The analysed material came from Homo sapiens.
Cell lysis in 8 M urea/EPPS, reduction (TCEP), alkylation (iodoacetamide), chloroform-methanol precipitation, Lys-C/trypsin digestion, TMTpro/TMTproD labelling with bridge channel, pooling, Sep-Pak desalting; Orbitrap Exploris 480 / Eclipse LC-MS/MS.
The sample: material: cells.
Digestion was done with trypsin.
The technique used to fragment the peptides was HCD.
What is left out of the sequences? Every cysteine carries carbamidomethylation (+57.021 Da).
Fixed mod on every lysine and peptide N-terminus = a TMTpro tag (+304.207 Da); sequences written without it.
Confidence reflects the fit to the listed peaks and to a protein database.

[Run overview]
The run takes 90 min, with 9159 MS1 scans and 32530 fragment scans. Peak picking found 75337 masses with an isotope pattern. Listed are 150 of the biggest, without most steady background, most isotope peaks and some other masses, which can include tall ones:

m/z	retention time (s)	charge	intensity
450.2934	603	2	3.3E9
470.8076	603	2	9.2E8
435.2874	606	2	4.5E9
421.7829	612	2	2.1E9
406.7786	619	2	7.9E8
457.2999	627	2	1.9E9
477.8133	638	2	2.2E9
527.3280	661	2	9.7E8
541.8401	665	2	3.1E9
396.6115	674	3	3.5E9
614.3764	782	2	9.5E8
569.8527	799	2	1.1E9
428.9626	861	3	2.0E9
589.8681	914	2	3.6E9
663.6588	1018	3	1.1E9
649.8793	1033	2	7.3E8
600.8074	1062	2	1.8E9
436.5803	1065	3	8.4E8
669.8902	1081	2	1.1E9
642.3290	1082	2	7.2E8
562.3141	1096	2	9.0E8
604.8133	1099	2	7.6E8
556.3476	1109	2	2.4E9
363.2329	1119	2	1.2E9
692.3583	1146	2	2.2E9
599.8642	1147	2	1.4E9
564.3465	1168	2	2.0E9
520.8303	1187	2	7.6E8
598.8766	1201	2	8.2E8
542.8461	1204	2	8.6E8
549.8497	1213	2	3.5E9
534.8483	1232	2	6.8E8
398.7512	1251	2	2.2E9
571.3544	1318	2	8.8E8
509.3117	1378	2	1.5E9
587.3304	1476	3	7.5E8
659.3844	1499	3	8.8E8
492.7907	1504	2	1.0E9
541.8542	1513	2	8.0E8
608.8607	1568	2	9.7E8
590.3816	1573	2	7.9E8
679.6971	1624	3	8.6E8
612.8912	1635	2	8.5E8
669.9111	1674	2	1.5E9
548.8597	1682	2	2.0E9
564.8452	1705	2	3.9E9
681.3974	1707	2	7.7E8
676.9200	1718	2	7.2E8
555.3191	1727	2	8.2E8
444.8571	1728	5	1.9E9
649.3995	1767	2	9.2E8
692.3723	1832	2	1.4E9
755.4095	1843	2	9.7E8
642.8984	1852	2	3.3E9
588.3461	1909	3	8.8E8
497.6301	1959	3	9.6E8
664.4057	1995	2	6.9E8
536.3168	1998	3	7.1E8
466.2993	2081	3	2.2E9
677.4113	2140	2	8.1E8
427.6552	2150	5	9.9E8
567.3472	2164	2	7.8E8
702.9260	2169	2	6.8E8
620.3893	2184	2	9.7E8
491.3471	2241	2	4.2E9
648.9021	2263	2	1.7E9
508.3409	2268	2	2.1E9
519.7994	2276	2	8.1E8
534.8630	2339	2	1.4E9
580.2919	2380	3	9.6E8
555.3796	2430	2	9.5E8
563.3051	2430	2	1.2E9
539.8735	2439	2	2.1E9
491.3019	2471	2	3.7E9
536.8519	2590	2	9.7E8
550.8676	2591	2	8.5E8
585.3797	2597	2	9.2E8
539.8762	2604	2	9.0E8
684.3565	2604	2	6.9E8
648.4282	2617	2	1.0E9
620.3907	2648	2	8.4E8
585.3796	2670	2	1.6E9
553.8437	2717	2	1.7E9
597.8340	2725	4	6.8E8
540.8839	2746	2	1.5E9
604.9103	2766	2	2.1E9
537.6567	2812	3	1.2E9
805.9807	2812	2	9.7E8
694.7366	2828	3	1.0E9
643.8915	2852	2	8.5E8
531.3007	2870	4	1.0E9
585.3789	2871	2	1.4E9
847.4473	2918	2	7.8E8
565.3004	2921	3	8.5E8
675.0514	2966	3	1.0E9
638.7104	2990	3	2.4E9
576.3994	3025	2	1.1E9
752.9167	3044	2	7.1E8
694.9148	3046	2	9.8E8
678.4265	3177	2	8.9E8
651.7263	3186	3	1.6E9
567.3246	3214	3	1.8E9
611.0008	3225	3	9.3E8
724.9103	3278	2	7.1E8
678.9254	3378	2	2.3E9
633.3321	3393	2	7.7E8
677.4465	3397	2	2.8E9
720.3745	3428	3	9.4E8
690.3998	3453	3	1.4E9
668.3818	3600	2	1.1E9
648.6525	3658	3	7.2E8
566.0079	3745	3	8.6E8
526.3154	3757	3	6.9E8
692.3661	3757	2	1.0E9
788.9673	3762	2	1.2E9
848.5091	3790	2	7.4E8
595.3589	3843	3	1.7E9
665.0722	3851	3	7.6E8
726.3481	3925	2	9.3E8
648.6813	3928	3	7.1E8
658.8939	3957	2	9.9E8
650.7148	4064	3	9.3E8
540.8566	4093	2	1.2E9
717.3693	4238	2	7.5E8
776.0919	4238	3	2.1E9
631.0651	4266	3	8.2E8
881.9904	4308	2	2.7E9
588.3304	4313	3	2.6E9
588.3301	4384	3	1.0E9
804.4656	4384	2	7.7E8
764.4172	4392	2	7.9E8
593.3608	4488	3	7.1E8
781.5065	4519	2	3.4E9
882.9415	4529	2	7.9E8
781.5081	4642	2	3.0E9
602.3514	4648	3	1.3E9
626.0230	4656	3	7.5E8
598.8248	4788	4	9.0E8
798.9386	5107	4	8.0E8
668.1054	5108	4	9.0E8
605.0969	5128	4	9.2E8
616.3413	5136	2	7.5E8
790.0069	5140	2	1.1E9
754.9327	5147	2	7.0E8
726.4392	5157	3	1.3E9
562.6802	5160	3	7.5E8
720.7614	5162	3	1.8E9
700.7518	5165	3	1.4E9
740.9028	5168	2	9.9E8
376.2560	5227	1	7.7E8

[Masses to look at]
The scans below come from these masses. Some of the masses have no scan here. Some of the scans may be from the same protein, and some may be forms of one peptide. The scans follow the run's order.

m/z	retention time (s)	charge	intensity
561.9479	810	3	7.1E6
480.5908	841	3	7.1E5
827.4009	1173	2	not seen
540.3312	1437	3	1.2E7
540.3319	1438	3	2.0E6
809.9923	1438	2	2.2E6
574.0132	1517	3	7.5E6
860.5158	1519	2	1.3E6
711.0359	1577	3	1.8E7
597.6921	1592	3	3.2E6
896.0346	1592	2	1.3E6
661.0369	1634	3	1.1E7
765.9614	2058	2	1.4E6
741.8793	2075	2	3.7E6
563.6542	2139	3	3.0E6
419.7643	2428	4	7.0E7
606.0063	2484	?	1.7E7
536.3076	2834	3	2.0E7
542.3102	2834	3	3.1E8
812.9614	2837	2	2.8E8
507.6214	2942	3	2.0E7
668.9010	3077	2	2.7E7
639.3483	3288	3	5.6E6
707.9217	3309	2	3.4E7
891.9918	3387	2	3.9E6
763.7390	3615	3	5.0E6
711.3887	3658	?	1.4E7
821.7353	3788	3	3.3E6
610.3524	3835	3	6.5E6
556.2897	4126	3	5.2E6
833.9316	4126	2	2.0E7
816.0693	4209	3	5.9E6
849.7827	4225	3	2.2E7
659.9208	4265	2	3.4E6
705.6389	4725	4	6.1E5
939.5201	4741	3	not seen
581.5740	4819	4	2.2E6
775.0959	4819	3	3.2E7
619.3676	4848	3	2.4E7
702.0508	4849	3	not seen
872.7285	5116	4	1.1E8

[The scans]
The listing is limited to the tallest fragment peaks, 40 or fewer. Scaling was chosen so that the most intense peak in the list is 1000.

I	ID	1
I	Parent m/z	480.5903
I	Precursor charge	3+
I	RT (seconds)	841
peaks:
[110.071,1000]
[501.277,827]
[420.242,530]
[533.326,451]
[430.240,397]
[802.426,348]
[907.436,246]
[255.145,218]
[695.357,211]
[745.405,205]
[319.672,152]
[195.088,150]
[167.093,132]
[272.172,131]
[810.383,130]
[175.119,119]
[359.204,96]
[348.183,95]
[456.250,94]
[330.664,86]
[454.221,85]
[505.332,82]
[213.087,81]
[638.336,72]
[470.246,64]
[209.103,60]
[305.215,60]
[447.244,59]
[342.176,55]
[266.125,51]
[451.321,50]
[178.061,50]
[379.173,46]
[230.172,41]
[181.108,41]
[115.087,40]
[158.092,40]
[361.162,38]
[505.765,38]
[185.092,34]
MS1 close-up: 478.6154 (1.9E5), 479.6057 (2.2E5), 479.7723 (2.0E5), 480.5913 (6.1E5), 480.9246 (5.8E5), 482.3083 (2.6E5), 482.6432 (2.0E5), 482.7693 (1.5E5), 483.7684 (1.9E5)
Peak assignments:
175.119  y1
272.172  y2
359.204  y3
430.240  y4
501.277  y5
638.336  y6
319.672  y6²⁺
695.357  y7
348.183  y7²⁺
810.383  y8
907.436  y9
454.221  y9²⁺
420.242  b1
533.326  b2
745.405  b4
802.426  b5
470.246  b6²⁺
505.765  b7²⁺
158.092  y1-NH3
255.145  y2-NH3
342.176  y3-NH3
505.332  a2
167.093  internal-GH-CO
181.108  internal-HA-CO
185.092  internal-SP
195.088  internal-GH
209.103  internal-HA
213.087  internal-PD
266.125  internal-GHA
110.071  imm(H)
305.215  tag ion
Leading candidate: DLPDGHAASPR
Chance of being right: 99%

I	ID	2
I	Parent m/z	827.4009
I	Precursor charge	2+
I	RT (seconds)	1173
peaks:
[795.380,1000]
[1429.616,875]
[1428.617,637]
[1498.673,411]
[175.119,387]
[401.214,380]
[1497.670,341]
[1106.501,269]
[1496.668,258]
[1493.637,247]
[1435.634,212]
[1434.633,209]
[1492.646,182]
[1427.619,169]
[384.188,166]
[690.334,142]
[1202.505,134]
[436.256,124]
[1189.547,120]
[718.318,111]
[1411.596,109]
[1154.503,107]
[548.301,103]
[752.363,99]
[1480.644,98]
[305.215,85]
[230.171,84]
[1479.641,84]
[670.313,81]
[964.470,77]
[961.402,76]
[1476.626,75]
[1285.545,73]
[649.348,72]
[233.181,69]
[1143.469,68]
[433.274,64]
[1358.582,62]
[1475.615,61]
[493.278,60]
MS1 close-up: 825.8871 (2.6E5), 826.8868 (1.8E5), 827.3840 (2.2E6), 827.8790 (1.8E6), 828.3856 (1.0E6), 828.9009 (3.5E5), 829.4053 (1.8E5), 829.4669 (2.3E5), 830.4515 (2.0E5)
Peak assignments:
175.119  y1
690.334  y5
1106.501  y8
433.274  b1
548.301  b2
649.348  b3
964.470  b5
305.215  tag ion
Leading candidate: QDTWEQQQMR
Chance of being right: 90%

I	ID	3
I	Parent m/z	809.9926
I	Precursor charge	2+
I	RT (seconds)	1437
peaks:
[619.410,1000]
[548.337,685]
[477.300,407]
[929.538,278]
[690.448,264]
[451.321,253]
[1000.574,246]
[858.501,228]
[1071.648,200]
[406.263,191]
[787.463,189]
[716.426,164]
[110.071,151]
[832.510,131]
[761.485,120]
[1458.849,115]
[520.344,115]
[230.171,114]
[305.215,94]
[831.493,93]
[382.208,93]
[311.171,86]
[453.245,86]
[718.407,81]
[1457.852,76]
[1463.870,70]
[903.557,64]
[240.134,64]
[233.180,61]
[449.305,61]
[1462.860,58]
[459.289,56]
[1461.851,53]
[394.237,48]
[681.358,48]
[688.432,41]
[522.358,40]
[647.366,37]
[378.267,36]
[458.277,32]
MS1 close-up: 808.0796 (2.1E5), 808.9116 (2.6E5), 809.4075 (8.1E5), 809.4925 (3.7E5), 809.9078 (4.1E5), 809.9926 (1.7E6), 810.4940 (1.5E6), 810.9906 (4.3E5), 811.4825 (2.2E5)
Peak assignments:
451.321  y1
522.358  y2
619.410  y3
690.448  y4
761.485  y5
903.557  y7
1071.648  y9
406.263  b1
477.300  b2
548.337  b3
716.426  b5
787.463  b6
858.501  b7
929.538  b8
1000.574  b9
459.289  b2-H2O
378.267  a1
449.305  a2
520.344  a3
688.432  a5
240.134  internal-AAP
311.171  internal-AAPA
382.208  internal-PAAAA
453.245  internal-PAAAAA
305.215  tag ion
Leading candidate: TAAPAAAAAPAK
Chance of being right: 99%

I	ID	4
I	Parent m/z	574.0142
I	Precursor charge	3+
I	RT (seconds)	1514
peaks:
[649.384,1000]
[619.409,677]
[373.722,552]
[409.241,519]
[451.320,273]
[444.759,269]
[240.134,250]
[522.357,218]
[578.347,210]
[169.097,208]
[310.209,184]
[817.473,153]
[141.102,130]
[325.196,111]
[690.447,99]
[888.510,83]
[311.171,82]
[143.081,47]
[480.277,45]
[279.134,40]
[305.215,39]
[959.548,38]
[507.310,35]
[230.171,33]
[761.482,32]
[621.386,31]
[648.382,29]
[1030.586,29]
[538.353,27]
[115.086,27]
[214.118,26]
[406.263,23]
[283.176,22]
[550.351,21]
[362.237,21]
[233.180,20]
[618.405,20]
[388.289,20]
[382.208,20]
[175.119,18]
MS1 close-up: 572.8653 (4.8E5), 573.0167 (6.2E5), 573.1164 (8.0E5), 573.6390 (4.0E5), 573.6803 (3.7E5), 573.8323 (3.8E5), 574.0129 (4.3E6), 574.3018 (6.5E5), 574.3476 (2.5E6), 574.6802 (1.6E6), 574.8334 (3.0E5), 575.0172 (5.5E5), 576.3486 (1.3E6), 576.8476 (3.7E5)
Compared with scan 3, the neutral mass is about 101.05 Da heavier. The peaks in common include that scan's b1, y1, y2, y3, y4 and y5. Moved by the same mass: scan 3's b2 to 578.347 (b3 here), b3 to 649.384 (b4 here), b5 to 817.473 (b6 here), b6 to 888.510 (b7 here), b7 to 959.548 (b8 here).
Peak assignments:
451.320  y1
522.357  y2
619.409  y3
310.209  y3²⁺
690.447  y4
761.482  y5
406.263  b1
507.310  b2
578.347  b3
649.384  b4
817.473  b6
888.510  b7
959.548  b8
1030.586  b9
550.351  a3
621.386  a4
115.086  internal-AA-CO
141.102  internal-AP-CO
143.081  internal-AA
169.097  internal-AP
214.118  internal-AAA
240.134  internal-AAP
311.171  internal-AAPA
382.208  internal-PAAAA
305.215  tag ion
Leading candidate: TTAAPAAAAAPAK
Chance of being right: 99%

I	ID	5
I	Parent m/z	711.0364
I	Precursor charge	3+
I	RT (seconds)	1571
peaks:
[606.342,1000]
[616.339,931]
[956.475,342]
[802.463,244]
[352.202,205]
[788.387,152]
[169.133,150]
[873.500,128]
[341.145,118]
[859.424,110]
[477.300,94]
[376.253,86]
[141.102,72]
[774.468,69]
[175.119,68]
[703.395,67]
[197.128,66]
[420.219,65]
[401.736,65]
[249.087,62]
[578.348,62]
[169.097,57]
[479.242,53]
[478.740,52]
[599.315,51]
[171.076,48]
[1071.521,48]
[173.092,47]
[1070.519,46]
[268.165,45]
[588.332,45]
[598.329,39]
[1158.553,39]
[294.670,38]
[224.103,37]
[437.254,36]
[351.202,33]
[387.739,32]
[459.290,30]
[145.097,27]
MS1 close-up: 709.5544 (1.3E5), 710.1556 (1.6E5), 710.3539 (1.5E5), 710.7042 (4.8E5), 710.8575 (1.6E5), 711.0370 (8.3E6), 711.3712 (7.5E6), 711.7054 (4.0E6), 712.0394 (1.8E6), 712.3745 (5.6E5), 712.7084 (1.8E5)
Peak assignments:
175.119  y1
420.219  y4
616.339  y6
788.387  y8
859.424  y9
956.475  y10
478.740  y10²⁺
1070.519  y11
376.253  b1
477.300  b2
606.342  b3
703.395  b4
802.463  b5
873.500  b6
598.329  y6-H2O
599.315  y6-NH3
459.290  b2-H2O
588.332  b3-H2O
578.348  a3
774.468  a5
141.102  internal-PA-CO
145.097  internal-AT-CO
169.097  internal-PA
169.133  internal-PV-CO
173.092  internal-AT
197.128  internal-PV
268.165  internal-PVA
341.145  internal-PAGD
479.242  y10²⁺ iso1
1071.521  y11 iso1
Leading candidate: ATEPVATSNPAGDPVGSTR
Chance of being right: 99%

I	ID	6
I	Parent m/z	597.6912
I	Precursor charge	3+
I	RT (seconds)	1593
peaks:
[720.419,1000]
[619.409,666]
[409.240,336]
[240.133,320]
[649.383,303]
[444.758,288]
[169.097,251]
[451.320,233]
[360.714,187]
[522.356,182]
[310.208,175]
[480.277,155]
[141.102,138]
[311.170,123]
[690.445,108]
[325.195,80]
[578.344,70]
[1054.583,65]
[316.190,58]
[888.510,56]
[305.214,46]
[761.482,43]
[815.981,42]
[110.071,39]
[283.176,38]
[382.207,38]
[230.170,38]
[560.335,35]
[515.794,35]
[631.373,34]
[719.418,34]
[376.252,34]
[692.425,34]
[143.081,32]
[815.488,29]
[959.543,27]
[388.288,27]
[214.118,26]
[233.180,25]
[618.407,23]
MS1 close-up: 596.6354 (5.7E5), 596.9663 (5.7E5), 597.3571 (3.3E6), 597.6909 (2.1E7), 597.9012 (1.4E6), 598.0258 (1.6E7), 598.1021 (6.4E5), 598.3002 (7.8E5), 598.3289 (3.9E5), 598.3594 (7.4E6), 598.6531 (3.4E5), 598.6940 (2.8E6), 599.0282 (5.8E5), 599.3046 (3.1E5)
Against scan 4, this peptide measures about 71.03 Da heavier. Shared peaks include scan 4's y1, y2, y3, y3²⁺, y4 and y5. Shifted by that mass: scan 4's b2 to 578.344 (b3 here), b3 to 649.383 (b4 here), b4 to 720.419 (b5 here), b6 to 888.510 (b7 here), b7 to 959.543 (b8 here).
Peak assignments:
451.320  y1
522.356  y2
619.409  y3
310.208  y3²⁺
690.445  y4
761.482  y5
376.252  b1
578.344  b3
649.383  b4
720.419  b5
888.510  b7
959.543  b8
815.488  y6-NH3
560.335  b3-H2O
631.373  b4-H2O
692.425  a5
141.102  internal-AP-CO
143.081  internal-AA
169.097  internal-AP
214.118  internal-AAA
240.133  internal-AAP
311.170  internal-AAPA
382.207  internal-PAAAA
305.214  tag ion
Leading candidate: ATTAAPAAAAAPAK
Chance of being right: 99%

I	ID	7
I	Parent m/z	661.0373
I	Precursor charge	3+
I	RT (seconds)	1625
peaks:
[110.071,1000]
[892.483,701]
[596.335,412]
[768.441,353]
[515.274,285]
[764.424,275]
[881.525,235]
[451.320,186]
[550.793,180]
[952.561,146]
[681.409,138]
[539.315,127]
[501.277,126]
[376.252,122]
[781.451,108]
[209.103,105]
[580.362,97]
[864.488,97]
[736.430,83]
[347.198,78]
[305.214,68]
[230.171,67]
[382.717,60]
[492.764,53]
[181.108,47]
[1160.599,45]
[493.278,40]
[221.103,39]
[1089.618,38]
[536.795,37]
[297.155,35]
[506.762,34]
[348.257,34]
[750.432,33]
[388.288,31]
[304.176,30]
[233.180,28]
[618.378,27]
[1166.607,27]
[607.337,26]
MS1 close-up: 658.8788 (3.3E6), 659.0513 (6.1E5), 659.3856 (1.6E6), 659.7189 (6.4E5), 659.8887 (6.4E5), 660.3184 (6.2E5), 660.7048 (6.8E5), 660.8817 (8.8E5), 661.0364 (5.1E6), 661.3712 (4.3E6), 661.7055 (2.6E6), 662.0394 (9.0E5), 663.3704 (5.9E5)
Peak assignments:
451.320  y1
580.362  y2
681.409  y3
768.441  y4
881.525  y5
952.561  y6
1089.618  y7
376.252  b1
539.315  b2
596.335  b3
764.424  b5
892.483  b6
515.274  b7²⁺
550.793  b8²⁺
607.337  b9²⁺
750.432  y4-H2O
536.795  y7-NH3²⁺
506.762  b7-NH3²⁺
348.257  a1
736.430  a5
864.488  a6
181.108  internal-HA-CO
209.103  internal-HA
297.155  internal-PAQ
110.071  imm(H)
305.214  tag ion
Leading candidate: AYGPAQHAISTEK
Chance of being right: 99%

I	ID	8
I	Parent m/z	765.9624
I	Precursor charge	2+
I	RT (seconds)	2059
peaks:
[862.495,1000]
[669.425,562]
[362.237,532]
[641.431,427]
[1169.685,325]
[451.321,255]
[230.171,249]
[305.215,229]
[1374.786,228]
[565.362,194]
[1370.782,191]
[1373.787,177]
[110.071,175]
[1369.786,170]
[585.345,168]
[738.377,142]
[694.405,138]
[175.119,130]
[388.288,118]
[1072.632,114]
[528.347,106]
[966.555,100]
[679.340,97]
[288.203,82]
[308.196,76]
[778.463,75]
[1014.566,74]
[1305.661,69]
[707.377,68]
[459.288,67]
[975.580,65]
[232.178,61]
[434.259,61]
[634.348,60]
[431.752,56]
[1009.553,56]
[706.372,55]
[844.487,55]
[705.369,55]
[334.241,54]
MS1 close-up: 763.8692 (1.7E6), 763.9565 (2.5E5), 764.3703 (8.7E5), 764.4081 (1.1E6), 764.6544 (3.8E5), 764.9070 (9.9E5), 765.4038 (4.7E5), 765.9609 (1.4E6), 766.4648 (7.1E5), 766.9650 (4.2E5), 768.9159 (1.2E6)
Peak assignments:
451.321  y1
565.362  y2
694.405  y3
862.495  y5
431.752  y5²⁺
975.580  y6
1072.632  y7
1169.685  y8
585.345  y8²⁺
362.237  b1
459.288  b2
669.425  b4
966.555  b7
844.487  y5-H2O
334.241  a1
528.347  a3
641.431  a4
308.196  internal-PPL
305.215  tag ion
Leading candidate: GPPLPAENK
Chance of being right: 99%

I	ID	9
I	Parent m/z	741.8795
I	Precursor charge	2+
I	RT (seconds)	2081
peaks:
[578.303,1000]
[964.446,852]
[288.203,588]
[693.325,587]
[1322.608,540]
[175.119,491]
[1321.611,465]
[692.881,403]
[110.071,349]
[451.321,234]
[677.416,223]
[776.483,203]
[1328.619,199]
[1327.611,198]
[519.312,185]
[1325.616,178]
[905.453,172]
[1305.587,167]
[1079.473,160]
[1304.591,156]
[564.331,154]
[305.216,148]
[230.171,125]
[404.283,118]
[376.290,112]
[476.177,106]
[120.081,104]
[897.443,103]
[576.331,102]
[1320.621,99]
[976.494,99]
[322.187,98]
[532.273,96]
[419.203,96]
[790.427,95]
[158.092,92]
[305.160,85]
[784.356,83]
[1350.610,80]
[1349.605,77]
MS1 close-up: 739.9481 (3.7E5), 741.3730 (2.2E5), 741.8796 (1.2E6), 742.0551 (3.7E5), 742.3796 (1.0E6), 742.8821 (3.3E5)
Peak assignments:
175.119  y1
322.187  y2
578.303  y5
693.325  y6
964.446  y9
1079.473  y10
404.283  b1
519.312  b2
576.331  b3
790.427  b5
905.453  b6
976.494  b7
158.092  y1-NH3
305.160  y2-NH3
419.203  y3-NH3
376.290  a1
120.081  imm(F)
305.216  tag ion
Leading candidate: VN(+0.98)GVDDAANFR
Chance of being right: 99%

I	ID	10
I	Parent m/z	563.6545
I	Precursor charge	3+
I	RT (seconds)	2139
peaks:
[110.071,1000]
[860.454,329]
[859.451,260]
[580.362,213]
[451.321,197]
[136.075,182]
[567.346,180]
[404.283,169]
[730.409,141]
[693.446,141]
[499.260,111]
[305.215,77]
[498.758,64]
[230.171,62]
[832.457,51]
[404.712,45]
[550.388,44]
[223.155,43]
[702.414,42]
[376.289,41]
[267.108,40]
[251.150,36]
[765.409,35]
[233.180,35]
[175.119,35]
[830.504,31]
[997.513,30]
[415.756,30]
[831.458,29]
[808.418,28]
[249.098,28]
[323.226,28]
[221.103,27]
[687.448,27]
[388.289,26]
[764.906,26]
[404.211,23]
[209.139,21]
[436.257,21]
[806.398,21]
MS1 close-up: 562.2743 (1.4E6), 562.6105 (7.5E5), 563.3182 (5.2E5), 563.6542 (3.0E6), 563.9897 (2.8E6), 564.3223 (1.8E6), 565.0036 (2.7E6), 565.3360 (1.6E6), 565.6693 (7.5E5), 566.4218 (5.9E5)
Peak assignments:
451.321  y1
580.362  y2
693.446  y3
830.504  y4
415.756  y4²⁺
404.283  b1
567.346  b2
730.409  b3
859.451  b4
498.758  b5²⁺
376.289  a1
702.414  a3
831.458  a4
223.155  internal-HL-CO
249.098  internal-EH-H2O
251.150  internal-HL
267.108  internal-EH
110.071  imm(H)
136.075  imm(Y)
305.215  tag ion
Leading candidate: VYYEHLEK
Chance of being right: 99%

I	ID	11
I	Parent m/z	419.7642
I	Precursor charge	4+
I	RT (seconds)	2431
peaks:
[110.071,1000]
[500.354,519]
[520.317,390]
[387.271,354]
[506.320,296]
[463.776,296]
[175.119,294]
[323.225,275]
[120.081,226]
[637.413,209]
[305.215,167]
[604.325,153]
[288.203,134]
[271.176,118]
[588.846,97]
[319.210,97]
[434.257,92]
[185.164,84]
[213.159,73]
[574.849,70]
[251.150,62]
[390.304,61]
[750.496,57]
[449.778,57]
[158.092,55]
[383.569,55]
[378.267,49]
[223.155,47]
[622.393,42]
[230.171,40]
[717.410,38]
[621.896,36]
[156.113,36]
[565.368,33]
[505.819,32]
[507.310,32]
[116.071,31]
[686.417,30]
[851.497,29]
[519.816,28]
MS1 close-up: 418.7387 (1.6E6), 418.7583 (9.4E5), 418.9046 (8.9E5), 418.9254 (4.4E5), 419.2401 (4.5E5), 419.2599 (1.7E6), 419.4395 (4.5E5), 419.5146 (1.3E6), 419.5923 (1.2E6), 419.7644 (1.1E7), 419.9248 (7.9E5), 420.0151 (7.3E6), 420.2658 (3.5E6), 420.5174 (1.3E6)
Peak assignments: nothing assigned
Leading candidate: unidentified

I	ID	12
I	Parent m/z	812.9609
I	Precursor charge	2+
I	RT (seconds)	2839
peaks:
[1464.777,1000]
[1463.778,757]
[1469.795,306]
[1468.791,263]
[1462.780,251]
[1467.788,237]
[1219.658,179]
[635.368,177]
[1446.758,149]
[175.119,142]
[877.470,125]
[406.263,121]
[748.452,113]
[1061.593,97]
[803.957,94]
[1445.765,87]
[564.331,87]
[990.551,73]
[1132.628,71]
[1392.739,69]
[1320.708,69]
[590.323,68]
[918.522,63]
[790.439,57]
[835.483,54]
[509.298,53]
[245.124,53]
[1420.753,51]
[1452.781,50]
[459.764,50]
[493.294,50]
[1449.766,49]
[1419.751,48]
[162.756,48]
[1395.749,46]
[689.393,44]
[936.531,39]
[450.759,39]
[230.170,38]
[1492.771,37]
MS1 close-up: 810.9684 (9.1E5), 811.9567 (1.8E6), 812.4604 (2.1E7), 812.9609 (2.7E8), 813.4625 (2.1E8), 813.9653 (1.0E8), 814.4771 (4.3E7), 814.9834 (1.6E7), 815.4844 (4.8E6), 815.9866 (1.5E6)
Peak assignments:
175.119  y1
590.323  y6
689.393  y7
790.439  y8
877.470  y9
990.551  y10
1061.593  y11
1132.628  y12
1219.658  y13
406.263  b1
493.294  b2
564.331  b3
635.368  b4
748.452  b5
835.483  b6
936.531  b7
245.124  y2-NH3
918.522  b7-H2O
803.957  prec-H2O²⁺
Leading candidate: TSAALSTVGSAISR
Chance of being right: 99%

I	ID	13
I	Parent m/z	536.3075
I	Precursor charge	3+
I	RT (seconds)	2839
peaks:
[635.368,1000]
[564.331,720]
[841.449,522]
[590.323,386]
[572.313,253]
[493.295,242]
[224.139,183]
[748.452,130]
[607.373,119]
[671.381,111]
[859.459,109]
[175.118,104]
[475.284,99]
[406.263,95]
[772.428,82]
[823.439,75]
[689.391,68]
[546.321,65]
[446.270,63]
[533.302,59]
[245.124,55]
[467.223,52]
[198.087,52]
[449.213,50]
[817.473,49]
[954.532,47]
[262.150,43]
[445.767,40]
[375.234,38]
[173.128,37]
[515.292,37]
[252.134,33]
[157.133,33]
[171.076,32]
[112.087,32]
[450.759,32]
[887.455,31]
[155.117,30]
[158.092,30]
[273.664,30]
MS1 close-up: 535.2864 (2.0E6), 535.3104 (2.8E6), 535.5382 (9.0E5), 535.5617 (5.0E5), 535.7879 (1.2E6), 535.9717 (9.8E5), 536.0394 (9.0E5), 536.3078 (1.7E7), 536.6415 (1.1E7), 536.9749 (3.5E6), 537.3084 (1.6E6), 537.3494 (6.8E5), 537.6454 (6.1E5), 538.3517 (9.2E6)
Peak assignments: nothing assigned
Leading candidate: unassigned

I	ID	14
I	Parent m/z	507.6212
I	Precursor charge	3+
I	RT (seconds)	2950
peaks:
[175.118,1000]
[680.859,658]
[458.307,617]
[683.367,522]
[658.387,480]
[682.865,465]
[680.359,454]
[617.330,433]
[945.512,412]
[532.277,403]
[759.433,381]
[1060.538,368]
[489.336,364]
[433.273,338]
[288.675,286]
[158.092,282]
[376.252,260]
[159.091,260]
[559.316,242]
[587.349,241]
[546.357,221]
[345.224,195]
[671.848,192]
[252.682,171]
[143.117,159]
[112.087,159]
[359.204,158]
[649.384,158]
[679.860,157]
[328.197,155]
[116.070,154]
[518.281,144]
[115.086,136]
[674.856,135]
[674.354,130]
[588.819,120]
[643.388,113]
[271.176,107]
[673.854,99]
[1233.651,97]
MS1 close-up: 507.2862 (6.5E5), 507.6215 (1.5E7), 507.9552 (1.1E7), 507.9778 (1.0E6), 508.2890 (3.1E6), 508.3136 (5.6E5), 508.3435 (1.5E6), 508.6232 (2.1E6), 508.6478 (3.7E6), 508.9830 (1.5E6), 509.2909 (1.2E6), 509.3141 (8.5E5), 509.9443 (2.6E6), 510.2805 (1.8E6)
Peak assignments:
175.118  y1
345.224  y3
458.307  y4
587.349  y5
658.387  y6
759.433  y7
945.512  y8
1060.538  y9
288.675  b2²⁺
532.277  b6²⁺
588.819  b7²⁺
1233.651  b8
617.330  b8²⁺
158.092  y1-NH3
271.176  y2-NH3
328.197  y3-NH3
559.316  b2-NH3
112.087  imm(R-NH3)
159.091  imm(W)
Leading candidate: RDWTAELGIR
Chance of being right: 99%

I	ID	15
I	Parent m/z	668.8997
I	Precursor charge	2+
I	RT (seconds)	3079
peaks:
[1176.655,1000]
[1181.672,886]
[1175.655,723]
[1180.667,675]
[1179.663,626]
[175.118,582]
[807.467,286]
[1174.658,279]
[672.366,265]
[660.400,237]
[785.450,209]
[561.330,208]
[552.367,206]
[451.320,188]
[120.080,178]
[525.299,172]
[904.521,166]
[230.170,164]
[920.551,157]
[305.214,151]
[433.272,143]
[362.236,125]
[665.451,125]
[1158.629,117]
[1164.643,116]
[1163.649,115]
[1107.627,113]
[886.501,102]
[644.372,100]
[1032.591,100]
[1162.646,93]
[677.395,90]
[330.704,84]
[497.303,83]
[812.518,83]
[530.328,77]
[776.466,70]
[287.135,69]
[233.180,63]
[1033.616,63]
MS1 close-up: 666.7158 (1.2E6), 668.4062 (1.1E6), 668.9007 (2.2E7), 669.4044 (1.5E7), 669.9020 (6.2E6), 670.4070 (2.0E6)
Peak assignments:
175.118  y1
530.328  y4
677.395  y5
776.466  y6
904.521  y7
433.272  b1
561.330  b2
660.400  b3
807.467  b4
920.551  b5
287.135  y2-NH3
120.080  imm(F)
305.214  tag ion
Leading candidate: QQVFLLER
Chance of being right: 99%

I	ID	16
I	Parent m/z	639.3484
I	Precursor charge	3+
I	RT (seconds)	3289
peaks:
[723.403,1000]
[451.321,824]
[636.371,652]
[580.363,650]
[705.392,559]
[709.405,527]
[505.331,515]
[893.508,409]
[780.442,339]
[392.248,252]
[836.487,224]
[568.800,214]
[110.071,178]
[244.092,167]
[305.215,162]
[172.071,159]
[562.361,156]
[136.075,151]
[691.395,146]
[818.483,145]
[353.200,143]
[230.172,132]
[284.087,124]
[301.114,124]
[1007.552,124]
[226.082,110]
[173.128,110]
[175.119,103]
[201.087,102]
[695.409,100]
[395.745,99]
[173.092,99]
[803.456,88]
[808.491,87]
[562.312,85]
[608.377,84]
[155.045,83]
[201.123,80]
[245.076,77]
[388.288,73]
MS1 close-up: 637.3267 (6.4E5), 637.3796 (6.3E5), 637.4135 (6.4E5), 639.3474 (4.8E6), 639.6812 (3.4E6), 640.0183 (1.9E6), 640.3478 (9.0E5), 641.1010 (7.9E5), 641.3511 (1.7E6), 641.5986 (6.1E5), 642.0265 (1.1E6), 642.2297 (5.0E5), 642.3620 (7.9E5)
Peak assignments:
451.321  y1
580.363  y2
709.405  y3
780.442  y4
392.248  b1
505.331  b2
636.371  b3
723.403  b4
836.487  b5
893.508  b6
1007.552  b7
691.395  y3-H2O
705.392  b4-H2O
818.483  b5-H2O
608.377  a3
695.409  a4
808.491  a5
172.071  internal-GN
173.092  internal-EA-CO
173.128  internal-SL-CO
201.087  internal-EA
201.123  internal-SL
226.082  internal-NE-H2O
244.092  internal-NE
301.114  internal-GNE
305.215  tag ion
Leading candidate: SLMSLGNEAEEK
Chance of being right: 99%

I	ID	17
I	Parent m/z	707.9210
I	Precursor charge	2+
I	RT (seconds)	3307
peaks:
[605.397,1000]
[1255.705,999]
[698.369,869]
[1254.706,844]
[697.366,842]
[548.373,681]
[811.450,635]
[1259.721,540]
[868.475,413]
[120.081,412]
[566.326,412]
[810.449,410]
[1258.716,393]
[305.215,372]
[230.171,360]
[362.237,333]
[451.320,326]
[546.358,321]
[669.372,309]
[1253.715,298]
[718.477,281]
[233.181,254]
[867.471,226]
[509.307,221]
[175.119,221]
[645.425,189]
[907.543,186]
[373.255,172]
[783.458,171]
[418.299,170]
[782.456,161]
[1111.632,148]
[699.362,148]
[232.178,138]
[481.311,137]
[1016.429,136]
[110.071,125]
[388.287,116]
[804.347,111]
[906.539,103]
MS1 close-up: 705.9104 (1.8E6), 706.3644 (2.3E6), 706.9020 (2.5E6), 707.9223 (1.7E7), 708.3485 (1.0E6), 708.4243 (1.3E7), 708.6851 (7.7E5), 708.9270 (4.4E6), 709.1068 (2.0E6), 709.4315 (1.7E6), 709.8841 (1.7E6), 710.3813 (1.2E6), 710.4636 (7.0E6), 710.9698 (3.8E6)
Peak assignments:
451.320  y1
548.373  y2
605.397  y3
718.477  y4
906.539  y6
362.237  b1
509.307  b2
566.326  b3
697.366  b4
810.449  b5
867.471  b6
481.311  a2
669.372  a4
782.456  a5
120.081  imm(F)
305.215  tag ion
Leading candidate: GFGMIGPK
Chance of being right: 99%

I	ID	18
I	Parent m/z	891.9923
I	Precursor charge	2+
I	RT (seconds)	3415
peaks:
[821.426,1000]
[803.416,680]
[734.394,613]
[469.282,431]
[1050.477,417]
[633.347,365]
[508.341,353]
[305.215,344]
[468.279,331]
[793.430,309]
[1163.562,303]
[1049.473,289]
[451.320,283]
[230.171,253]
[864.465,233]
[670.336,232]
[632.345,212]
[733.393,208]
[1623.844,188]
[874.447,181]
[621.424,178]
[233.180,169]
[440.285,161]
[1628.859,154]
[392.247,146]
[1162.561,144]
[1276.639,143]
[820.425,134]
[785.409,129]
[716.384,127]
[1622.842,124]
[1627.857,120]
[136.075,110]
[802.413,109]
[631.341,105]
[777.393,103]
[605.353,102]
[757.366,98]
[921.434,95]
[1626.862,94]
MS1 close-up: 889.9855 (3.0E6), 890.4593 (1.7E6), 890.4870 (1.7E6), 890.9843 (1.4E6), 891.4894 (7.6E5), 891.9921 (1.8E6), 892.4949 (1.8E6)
Peak assignments:
451.320  y1
508.341  y2
621.424  y3
392.247  b1
670.336  b3
757.366  b4
1049.473  b6
1162.561  b7
136.075  imm(Y)
305.215  tag ion
Leading candidate: SYDSYEILGK
Chance of being right: 99%

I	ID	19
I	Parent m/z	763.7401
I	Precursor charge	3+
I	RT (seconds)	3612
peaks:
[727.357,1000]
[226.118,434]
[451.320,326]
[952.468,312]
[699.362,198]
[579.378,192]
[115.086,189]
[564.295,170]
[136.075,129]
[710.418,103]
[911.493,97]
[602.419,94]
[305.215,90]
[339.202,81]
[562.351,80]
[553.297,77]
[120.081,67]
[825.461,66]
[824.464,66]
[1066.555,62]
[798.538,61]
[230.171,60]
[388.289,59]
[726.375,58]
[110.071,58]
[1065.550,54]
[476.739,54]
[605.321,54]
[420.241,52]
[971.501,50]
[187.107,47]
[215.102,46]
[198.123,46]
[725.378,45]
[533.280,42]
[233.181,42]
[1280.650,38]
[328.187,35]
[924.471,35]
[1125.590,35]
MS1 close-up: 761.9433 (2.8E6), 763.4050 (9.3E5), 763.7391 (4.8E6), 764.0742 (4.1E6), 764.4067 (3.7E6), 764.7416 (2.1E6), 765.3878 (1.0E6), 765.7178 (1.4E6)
Peak assignments:
451.320  y1
579.378  y2
710.418  y3
824.464  y4
911.493  y5
1125.590  y7
420.241  b1
564.295  b3
727.357  b4
952.468  b6
1065.550  b7
562.351  y2-NH3
699.362  a4
924.471  a6
187.107  internal-VS
198.123  internal-PQ-CO
215.102  internal-VD
226.118  internal-PQ
328.187  internal-IVD
339.202  internal-PQI
553.297  internal-PQIVD
136.075  imm(Y)
305.215  tag ion
825.461  y4 iso1
1066.555  b7 iso1
Leading candidate: DSGYPQIVDVSNMQK
Chance of being right: 99%

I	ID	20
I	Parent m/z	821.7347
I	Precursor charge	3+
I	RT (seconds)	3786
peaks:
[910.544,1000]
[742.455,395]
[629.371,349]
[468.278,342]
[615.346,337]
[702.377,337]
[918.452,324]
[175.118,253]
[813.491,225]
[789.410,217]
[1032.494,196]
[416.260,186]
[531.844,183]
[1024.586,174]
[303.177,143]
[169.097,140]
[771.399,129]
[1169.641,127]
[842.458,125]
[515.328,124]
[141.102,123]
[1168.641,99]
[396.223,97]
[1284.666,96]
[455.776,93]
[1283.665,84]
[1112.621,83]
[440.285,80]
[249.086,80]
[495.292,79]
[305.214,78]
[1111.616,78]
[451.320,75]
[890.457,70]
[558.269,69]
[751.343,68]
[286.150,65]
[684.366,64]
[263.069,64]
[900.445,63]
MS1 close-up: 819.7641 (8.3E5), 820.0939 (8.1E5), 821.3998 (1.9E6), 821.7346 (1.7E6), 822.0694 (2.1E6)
Peak assignments:
175.118  y1
303.177  y2
416.260  y3
515.328  y4
629.371  y5
742.455  y6
813.491  y7
910.544  y8
455.776  y8²⁺
1024.586  y9
1111.616  y10
1168.641  y11
1283.665  y12
468.278  b1
615.346  b2
702.377  b3
789.410  b4
918.452  b5
1032.494  b6
286.150  y2-NH3
684.366  b3-H2O
771.399  b4-H2O
900.445  b5-H2O
440.285  a1
890.457  a5
141.102  internal-PA-CO
169.097  internal-PA
263.069  internal-M(+15.99)D
396.223  internal-NPAL
495.292  internal-PALNV
305.214  tag ion
1112.621  y10 iso1
1169.641  y11 iso1
1284.666  y12 iso1
Leading candidate: YFSSENM(+15.99)DGSNPALNVLQR isolated at M+1
Chance of being right: 99%

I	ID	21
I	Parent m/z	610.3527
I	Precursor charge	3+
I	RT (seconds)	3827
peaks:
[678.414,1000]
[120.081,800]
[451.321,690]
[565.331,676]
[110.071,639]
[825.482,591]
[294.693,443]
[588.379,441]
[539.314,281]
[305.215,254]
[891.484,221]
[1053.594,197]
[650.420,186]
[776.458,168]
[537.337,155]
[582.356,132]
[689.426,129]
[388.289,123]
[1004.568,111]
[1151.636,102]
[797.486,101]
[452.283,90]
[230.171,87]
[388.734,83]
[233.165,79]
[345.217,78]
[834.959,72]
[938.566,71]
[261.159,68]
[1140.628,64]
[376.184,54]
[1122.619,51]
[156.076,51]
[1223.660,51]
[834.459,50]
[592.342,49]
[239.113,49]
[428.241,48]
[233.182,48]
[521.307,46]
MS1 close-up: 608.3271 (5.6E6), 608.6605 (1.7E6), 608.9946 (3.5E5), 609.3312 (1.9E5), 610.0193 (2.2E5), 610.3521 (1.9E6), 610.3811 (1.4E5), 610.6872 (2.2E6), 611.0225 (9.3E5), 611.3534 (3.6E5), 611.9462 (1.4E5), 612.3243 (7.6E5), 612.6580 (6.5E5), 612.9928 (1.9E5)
Peak assignments:
451.321  y1
588.379  y2
294.693  y2²⁺
689.426  y3
345.217  y3²⁺
776.458  y4
388.734  y4²⁺
891.484  y5
1004.568  y6
1151.636  y7
565.331  b2
678.414  b3
825.482  b4
938.566  b5
1053.594  b6
1140.628  b7
1122.619  b7-H2O
1223.660  b8-H2O
537.337  a2
650.420  a3
797.486  a4
233.165  internal-LF-CO
239.113  internal-TH
261.159  internal-LF
376.184  internal-FLD
110.071  imm(H)
120.081  imm(F)
305.215  tag ion
Leading candidate: PYLFLDSTHK
Chance of being right: 99%

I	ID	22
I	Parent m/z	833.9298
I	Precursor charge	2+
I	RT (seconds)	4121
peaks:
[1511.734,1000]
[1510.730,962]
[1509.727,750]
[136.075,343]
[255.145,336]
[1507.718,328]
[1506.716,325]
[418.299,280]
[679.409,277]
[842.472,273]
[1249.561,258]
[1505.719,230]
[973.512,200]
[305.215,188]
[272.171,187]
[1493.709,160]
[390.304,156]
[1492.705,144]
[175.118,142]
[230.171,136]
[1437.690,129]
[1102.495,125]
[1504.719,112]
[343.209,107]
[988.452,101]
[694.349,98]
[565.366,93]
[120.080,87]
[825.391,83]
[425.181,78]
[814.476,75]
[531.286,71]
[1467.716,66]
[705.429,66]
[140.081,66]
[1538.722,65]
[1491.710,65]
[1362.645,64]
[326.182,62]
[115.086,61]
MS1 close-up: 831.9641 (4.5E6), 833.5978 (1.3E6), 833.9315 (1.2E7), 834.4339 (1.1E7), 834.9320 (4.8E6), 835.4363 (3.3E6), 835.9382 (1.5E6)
Peak assignments:
175.118  y1
272.171  y2
343.209  y3
531.286  y5
694.349  y6
825.391  y7
988.452  y8
1102.495  y9
1249.561  y10
418.299  b1
565.366  b2
679.409  b3
842.472  b4
973.512  b5
255.145  y2-NH3
326.182  y3-NH3
390.304  a1
814.476  a4
425.181  internal-FNY
120.080  imm(F)
136.075  imm(Y)
305.215  tag ion
Leading candidate: LFNYMYSTAPR
Chance of being right: 99%

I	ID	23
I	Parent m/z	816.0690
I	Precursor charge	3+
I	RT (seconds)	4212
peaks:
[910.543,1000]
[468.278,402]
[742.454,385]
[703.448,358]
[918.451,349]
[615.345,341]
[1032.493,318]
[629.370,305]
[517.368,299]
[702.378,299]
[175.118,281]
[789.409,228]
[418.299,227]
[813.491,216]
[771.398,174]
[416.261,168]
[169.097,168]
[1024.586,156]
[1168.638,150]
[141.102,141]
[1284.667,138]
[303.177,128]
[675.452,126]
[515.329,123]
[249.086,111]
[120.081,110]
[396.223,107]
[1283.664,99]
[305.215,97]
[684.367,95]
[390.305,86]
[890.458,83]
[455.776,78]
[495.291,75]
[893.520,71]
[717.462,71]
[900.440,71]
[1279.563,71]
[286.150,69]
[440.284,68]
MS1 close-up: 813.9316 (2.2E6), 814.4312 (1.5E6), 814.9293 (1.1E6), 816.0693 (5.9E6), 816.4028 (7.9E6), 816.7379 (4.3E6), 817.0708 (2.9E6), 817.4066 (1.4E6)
Peak assignments:
175.118  y1
303.177  y2
416.261  y3
515.329  y4
629.370  y5
742.454  y6
813.491  y7
910.543  y8
455.776  y8²⁺
1024.586  y9
1168.638  y11
1283.664  y12
468.278  b1
615.345  b2
702.378  b3
789.409  b4
918.451  b5
1032.493  b6
286.150  y2-NH3
893.520  y8-NH3
684.367  b3-H2O
771.398  b4-H2O
900.440  b5-H2O
440.284  a1
890.458  a5
141.102  internal-PA-CO
169.097  internal-PA
396.223  internal-NPAL
495.291  internal-PALNV
120.081  imm(F)
305.215  tag ion
1284.667  y12 iso1
Leading candidate: YFSSENMDGSNPALNVLQR
Chance of being right: 99%

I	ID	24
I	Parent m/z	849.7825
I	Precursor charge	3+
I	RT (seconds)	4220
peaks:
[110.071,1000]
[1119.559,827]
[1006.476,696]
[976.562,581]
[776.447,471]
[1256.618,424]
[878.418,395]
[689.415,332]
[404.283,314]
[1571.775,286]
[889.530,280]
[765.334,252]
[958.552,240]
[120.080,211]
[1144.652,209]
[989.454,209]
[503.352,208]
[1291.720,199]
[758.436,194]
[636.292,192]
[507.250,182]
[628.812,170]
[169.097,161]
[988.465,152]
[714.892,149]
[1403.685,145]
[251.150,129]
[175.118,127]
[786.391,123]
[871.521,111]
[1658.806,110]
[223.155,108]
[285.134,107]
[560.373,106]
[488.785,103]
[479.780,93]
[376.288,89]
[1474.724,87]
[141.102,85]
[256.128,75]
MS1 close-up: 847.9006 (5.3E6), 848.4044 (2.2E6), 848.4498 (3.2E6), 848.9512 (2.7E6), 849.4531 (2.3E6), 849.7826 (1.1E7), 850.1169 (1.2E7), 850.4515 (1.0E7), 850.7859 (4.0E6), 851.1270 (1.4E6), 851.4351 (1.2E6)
Peak assignments:
175.118  y1
507.250  y5
636.292  y6
765.334  y7
878.418  y8
1006.476  y9
1119.559  y10
1256.618  y11
628.812  y11²⁺
1403.685  y12
1474.724  y13
1571.775  y14
786.391  y14²⁺
1658.806  y15
404.283  b1
503.352  b2
560.373  b3
689.415  b4
776.447  b5
889.530  b6
976.562  b7
1144.652  b9
1291.720  b10
714.892  b11²⁺
988.465  y9-H2O
989.454  y9-NH3
758.436  b5-H2O
871.521  b6-H2O
958.552  b7-H2O
376.288  a1
141.102  internal-PA-CO
169.097  internal-PA
223.155  internal-HL-CO
251.150  internal-HL
256.128  internal-SPA
285.134  internal-FH
110.071  imm(H)
120.080  imm(F)
Leading candidate: VVGESLSPAFHLQLEESTGSR
Chance of being right: 99%

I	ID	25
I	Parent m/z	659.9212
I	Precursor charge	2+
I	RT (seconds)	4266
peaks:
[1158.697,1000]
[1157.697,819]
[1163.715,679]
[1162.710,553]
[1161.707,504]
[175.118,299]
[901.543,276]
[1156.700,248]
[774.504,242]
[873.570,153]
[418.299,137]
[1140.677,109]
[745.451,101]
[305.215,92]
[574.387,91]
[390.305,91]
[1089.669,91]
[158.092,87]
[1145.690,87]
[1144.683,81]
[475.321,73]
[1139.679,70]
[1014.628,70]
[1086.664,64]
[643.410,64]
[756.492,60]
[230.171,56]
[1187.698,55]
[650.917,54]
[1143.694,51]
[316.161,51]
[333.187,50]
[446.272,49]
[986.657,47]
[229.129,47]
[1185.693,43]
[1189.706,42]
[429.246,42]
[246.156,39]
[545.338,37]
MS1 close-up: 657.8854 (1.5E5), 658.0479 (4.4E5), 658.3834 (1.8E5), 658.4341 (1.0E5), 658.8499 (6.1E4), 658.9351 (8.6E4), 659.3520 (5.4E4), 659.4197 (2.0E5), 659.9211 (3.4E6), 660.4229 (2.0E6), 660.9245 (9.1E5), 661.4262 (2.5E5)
Peak assignments:
175.118  y1
246.156  y2
333.187  y3
446.272  y4
545.338  y5
745.451  y7
901.543  y9
418.299  b1
475.321  b2
574.387  b3
774.504  b5
873.570  b6
986.657  b7
158.092  y1-NH3
229.129  y2-NH3
316.161  y3-NH3
429.246  y4-NH3
643.410  b4-H2O
756.492  b5-H2O
390.305  a1
650.917  prec-H2O²⁺
305.215  tag ion
Leading candidate: LGVSLVLSAR
Chance of being right: 99%

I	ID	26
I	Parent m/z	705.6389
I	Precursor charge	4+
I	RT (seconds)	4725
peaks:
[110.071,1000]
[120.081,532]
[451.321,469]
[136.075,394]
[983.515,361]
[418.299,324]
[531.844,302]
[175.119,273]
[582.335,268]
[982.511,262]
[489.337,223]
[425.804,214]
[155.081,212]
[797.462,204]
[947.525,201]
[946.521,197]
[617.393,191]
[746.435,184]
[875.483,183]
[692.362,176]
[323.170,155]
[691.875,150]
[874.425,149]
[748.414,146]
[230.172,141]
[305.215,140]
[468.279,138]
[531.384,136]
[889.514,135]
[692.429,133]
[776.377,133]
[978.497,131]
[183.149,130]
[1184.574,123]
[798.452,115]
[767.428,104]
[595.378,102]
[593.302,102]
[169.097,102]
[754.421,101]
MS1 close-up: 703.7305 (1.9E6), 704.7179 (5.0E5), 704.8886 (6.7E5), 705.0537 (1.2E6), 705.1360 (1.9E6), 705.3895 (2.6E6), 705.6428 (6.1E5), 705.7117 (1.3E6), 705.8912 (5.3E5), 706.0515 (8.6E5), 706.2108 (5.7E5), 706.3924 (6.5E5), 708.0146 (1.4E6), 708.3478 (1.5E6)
Peak assignments:
175.119  y1
582.335  y6
754.421  y8
982.511  y10
418.299  b1
489.337  b2
617.393  b3
746.435  b4
875.483  b5
946.521  b6
323.170  internal-APGP
468.279  internal-PLVSA
305.215  tag ion
947.525  b6 iso1
983.515  y10 iso1
Leading candidate: LAQEEAPGPAPLVSAVPMATPAPAAR isolated at M+3
Chance of being right: 90%

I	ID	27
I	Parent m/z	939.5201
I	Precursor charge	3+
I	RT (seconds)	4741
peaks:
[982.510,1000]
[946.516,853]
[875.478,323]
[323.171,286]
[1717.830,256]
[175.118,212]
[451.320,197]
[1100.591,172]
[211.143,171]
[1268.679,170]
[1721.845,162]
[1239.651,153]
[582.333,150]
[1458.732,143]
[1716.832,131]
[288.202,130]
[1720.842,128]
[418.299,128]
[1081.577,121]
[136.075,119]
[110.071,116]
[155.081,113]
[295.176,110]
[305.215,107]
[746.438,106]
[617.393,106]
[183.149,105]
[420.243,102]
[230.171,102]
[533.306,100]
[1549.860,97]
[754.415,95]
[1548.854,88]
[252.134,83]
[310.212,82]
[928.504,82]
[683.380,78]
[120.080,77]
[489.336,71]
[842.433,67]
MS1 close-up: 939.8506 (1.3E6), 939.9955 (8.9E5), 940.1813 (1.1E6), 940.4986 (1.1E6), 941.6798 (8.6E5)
Peak assignments:
175.118  y1
582.333  y6
683.380  y7
754.415  y8
982.510  y10
1081.577  y11
1239.651  y13
1548.854  y16
418.299  b1
489.336  b2
617.393  b3
746.438  b4
875.478  b5
946.516  b6
1100.591  b8
1268.679  b10
928.504  b6-H2O
155.081  internal-PG
183.149  internal-PL-CO
211.143  internal-PL
252.134  internal-PGP
310.212  internal-PLV
323.171  internal-APGP
533.306  internal-PGPAPL
305.215  tag ion
1549.860  y16 iso1
Leading candidate: LAQEEAPGPAPLVSAVPMATPAPAAR
Chance of being right: 90%

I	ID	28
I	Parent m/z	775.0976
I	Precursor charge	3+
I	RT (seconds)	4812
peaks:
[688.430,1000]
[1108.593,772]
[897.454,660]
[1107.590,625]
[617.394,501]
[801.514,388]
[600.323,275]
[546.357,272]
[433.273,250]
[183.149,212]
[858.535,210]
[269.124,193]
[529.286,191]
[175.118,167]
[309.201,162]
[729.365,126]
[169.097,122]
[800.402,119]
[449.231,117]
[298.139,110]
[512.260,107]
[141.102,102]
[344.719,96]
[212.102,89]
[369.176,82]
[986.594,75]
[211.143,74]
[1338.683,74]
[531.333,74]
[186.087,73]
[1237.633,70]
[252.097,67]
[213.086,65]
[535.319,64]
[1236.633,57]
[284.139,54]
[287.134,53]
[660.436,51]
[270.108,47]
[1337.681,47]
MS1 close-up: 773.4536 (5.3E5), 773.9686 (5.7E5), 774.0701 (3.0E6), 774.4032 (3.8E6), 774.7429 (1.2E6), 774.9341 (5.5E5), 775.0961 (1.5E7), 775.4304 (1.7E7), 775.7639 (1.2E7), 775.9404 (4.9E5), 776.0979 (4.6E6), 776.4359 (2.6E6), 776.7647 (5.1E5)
Peak assignments:
175.118  y1
529.286  y4
600.323  y5
729.365  y6
800.402  y7
897.454  y8
449.231  y8²⁺
1107.590  y10
1236.633  y11
1337.681  y12
433.273  b1
546.357  b2
617.394  b3
688.430  b4
801.514  b5
858.535  b6
986.594  b7
512.260  y4-NH3
660.436  a4
141.102  internal-PA-CO
169.097  internal-PA
183.149  internal-PL-CO
186.087  internal-GQ
211.143  internal-PL
269.124  internal-GQT-H2O
284.139  internal-PW
287.134  internal-GQT
298.139  internal-PAE
369.176  internal-PAEA
1108.593  y10 iso1
1237.633  y11 iso1
1338.683  y12 iso1
Leading candidate: QLAALGQTEPLPAEAPWAR
Chance of being right: 99%

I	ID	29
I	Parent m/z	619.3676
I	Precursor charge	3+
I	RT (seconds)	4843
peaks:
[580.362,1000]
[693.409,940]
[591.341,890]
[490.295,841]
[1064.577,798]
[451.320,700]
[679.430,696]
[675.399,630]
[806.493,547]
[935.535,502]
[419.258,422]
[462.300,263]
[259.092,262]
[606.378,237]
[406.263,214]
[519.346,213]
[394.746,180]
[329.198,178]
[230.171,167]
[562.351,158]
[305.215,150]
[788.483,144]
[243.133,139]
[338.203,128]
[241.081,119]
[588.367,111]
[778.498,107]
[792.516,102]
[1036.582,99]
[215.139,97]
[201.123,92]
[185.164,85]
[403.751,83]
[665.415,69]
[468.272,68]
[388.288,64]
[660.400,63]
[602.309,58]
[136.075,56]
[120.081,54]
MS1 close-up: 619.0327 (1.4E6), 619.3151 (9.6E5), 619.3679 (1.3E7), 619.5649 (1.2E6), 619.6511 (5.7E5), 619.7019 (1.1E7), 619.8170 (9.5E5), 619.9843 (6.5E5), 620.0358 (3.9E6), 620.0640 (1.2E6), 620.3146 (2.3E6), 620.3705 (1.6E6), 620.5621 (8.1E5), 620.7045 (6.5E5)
Peak assignments:
451.320  y1
580.362  y2
679.430  y3
792.516  y4
406.263  b1
519.346  b2
606.378  b3
693.409  b4
806.493  b5
935.535  b6
1064.577  b7
562.351  y2-H2O
588.367  b3-H2O
675.399  b4-H2O
788.483  b5-H2O
665.415  a4
778.498  a5
1036.582  a7
201.123  internal-IS
215.139  internal-LE-CO
241.081  internal-EE-H2O
243.133  internal-LE
259.092  internal-EE
305.215  tag ion
Leading candidate: TISSLEEIVEK
Chance of being right: 99%

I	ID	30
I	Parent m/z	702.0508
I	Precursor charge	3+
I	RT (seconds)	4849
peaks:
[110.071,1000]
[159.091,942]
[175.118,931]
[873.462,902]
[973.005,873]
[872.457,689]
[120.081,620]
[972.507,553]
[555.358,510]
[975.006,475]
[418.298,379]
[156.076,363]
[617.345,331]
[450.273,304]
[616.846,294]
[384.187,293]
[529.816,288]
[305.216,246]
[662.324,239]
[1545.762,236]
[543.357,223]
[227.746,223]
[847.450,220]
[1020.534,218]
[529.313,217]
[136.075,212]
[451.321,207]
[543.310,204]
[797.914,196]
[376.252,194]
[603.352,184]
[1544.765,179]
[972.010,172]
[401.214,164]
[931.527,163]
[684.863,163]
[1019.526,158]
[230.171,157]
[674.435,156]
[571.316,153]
Peak assignments:
175.118  y1
401.214  y3
662.324  y5
872.457  y7
1019.526  y8
1544.765  y12
450.273  b5²⁺
543.310  b6²⁺
616.846  b7²⁺
384.187  y3-NH3
543.357  b2-NH3
120.081  imm(F)
159.091  imm(W)
305.216  tag ion
617.345  b7²⁺ iso1
1545.762  y12 iso1
Leading candidate: RVPQNWFPIFNPER
Chance of being right: 99%

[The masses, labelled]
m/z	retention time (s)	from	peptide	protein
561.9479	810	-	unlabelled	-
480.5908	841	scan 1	DLPDGHAASPR	CAMSAP3
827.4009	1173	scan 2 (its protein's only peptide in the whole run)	QDTWEQQQMR	GCFC2 (rests on one peptide)
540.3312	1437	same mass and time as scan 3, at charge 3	TAAPAAAAAPAK	RPLP0 (or a close relative)
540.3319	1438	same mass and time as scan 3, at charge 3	TAAPAAAAAPAK	RPLP0 (or a close relative)
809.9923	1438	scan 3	TAAPAAAAAPAK	RPLP0 (or a close relative)
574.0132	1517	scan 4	TTAAPAAAAAPAK	RPLP0 (or a close relative)
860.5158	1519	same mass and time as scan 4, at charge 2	TTAAPAAAAAPAK	RPLP0 (or a close relative)
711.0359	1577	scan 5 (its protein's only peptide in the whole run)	ATEPVATSNPAGDPVGSTR	INF2 (rests on one peptide)
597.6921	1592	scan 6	ATTAAPAAAAAPAK	RPLP0
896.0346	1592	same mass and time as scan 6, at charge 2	ATTAAPAAAAAPAK	RPLP0
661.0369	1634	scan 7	AYGPAQHAISTEK	PHPT1
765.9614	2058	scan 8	GPPLPAENK	CEP41
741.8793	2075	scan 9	VN(+0.98)GVDDAANFR	MYO1B
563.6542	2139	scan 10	VYYEHLEK	UTP20
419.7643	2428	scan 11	unlabelled	-
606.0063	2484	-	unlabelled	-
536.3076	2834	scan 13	unlabelled	-
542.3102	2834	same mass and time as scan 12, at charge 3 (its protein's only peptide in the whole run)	TSAALSTVGSAISR	TPD52L2 (or a close relative) (rests on one peptide)
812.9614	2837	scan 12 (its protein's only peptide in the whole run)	TSAALSTVGSAISR	TPD52L2 (or a close relative) (rests on one peptide)
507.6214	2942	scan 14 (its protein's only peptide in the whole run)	RDWTAELGIR	UBE2S (rests on one peptide)
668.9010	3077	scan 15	QQVFLLER	MGME1
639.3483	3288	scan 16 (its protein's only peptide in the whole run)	SLMSLGNEAEEK	ZZEF1 (rests on one peptide)
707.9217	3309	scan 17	GFGMIGPK	TMEM214
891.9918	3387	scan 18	SYDSYEILGK	UTP20
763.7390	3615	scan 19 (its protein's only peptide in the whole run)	DSGYPQIVDVSNMQK	MGA (rests on one peptide)
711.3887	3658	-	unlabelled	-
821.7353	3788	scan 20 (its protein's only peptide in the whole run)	YFSSENM(+15.99)DGSNPALNVLQR isolated at M+1	TRIP12 (rests on one peptide)
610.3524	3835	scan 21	PYLFLDSTHK	MYO1B
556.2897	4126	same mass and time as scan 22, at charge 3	LFNYMYSTAPR	PDK1 (or a close relative)
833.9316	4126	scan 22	LFNYMYSTAPR	PDK1 (or a close relative)
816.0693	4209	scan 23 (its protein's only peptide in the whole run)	YFSSENMDGSNPALNVLQR	TRIP12 (rests on one peptide)
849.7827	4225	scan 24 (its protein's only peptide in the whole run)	VVGESLSPAFHLQLEESTGSR	SPTLC1 (rests on one peptide)
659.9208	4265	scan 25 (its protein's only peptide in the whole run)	LGVSLVLSAR	DHRS7 (rests on one peptide)
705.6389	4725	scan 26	LAQEEAPGPAPLVSAVPMATPAPAAR isolated at M+3	CAMSAP3
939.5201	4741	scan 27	LAQEEAPGPAPLVSAVPMATPAPAAR	CAMSAP3
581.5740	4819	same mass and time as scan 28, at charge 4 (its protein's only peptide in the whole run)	QLAALGQTEPLPAEAPWAR	ARHGEF2 (rests on one peptide)
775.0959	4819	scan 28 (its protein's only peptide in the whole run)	QLAALGQTEPLPAEAPWAR	ARHGEF2 (rests on one peptide)
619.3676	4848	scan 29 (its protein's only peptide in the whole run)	TISSLEEIVEK	TMEM192 (rests on one peptide)
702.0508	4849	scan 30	RVPQNWFPIFNPER	MGME1
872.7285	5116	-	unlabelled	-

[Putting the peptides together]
- Scans 1, 26 and 27: 2 peptides of Calmodulin-regulated spectrin-associated protein 3 (CAMSAP3, Q9P1Y5). These scans cover residues 326-336 and 938-963 of its 1249 residues.
- Scans 3, 4 and 6: 3 peptides of Large ribosomal subunit protein uL10 (RPLP0, P05388). These scans cover residues 284-297 of its 317 residues. 2 of the peptides could also come from a close relative.
- Scans 9 and 21: 2 peptides of Unconventional myosin-Ib (MYO1B, O43795). These scans cover residues 242-252 and 903-912 of its 1136 residues.
- Scans 10 and 18: 2 peptides of Small subunit processome component 20 homolog (UTP20, O75691). These scans cover residues 758-765 and 1961-1970 of its 2785 residues.
- Scans 15 and 30: 2 peptides of Mitochondrial genome maintenance exonuclease 1 (MGME1, Q9BQP7). These scans cover residues 95-108 and 144-151 of its 344 residues.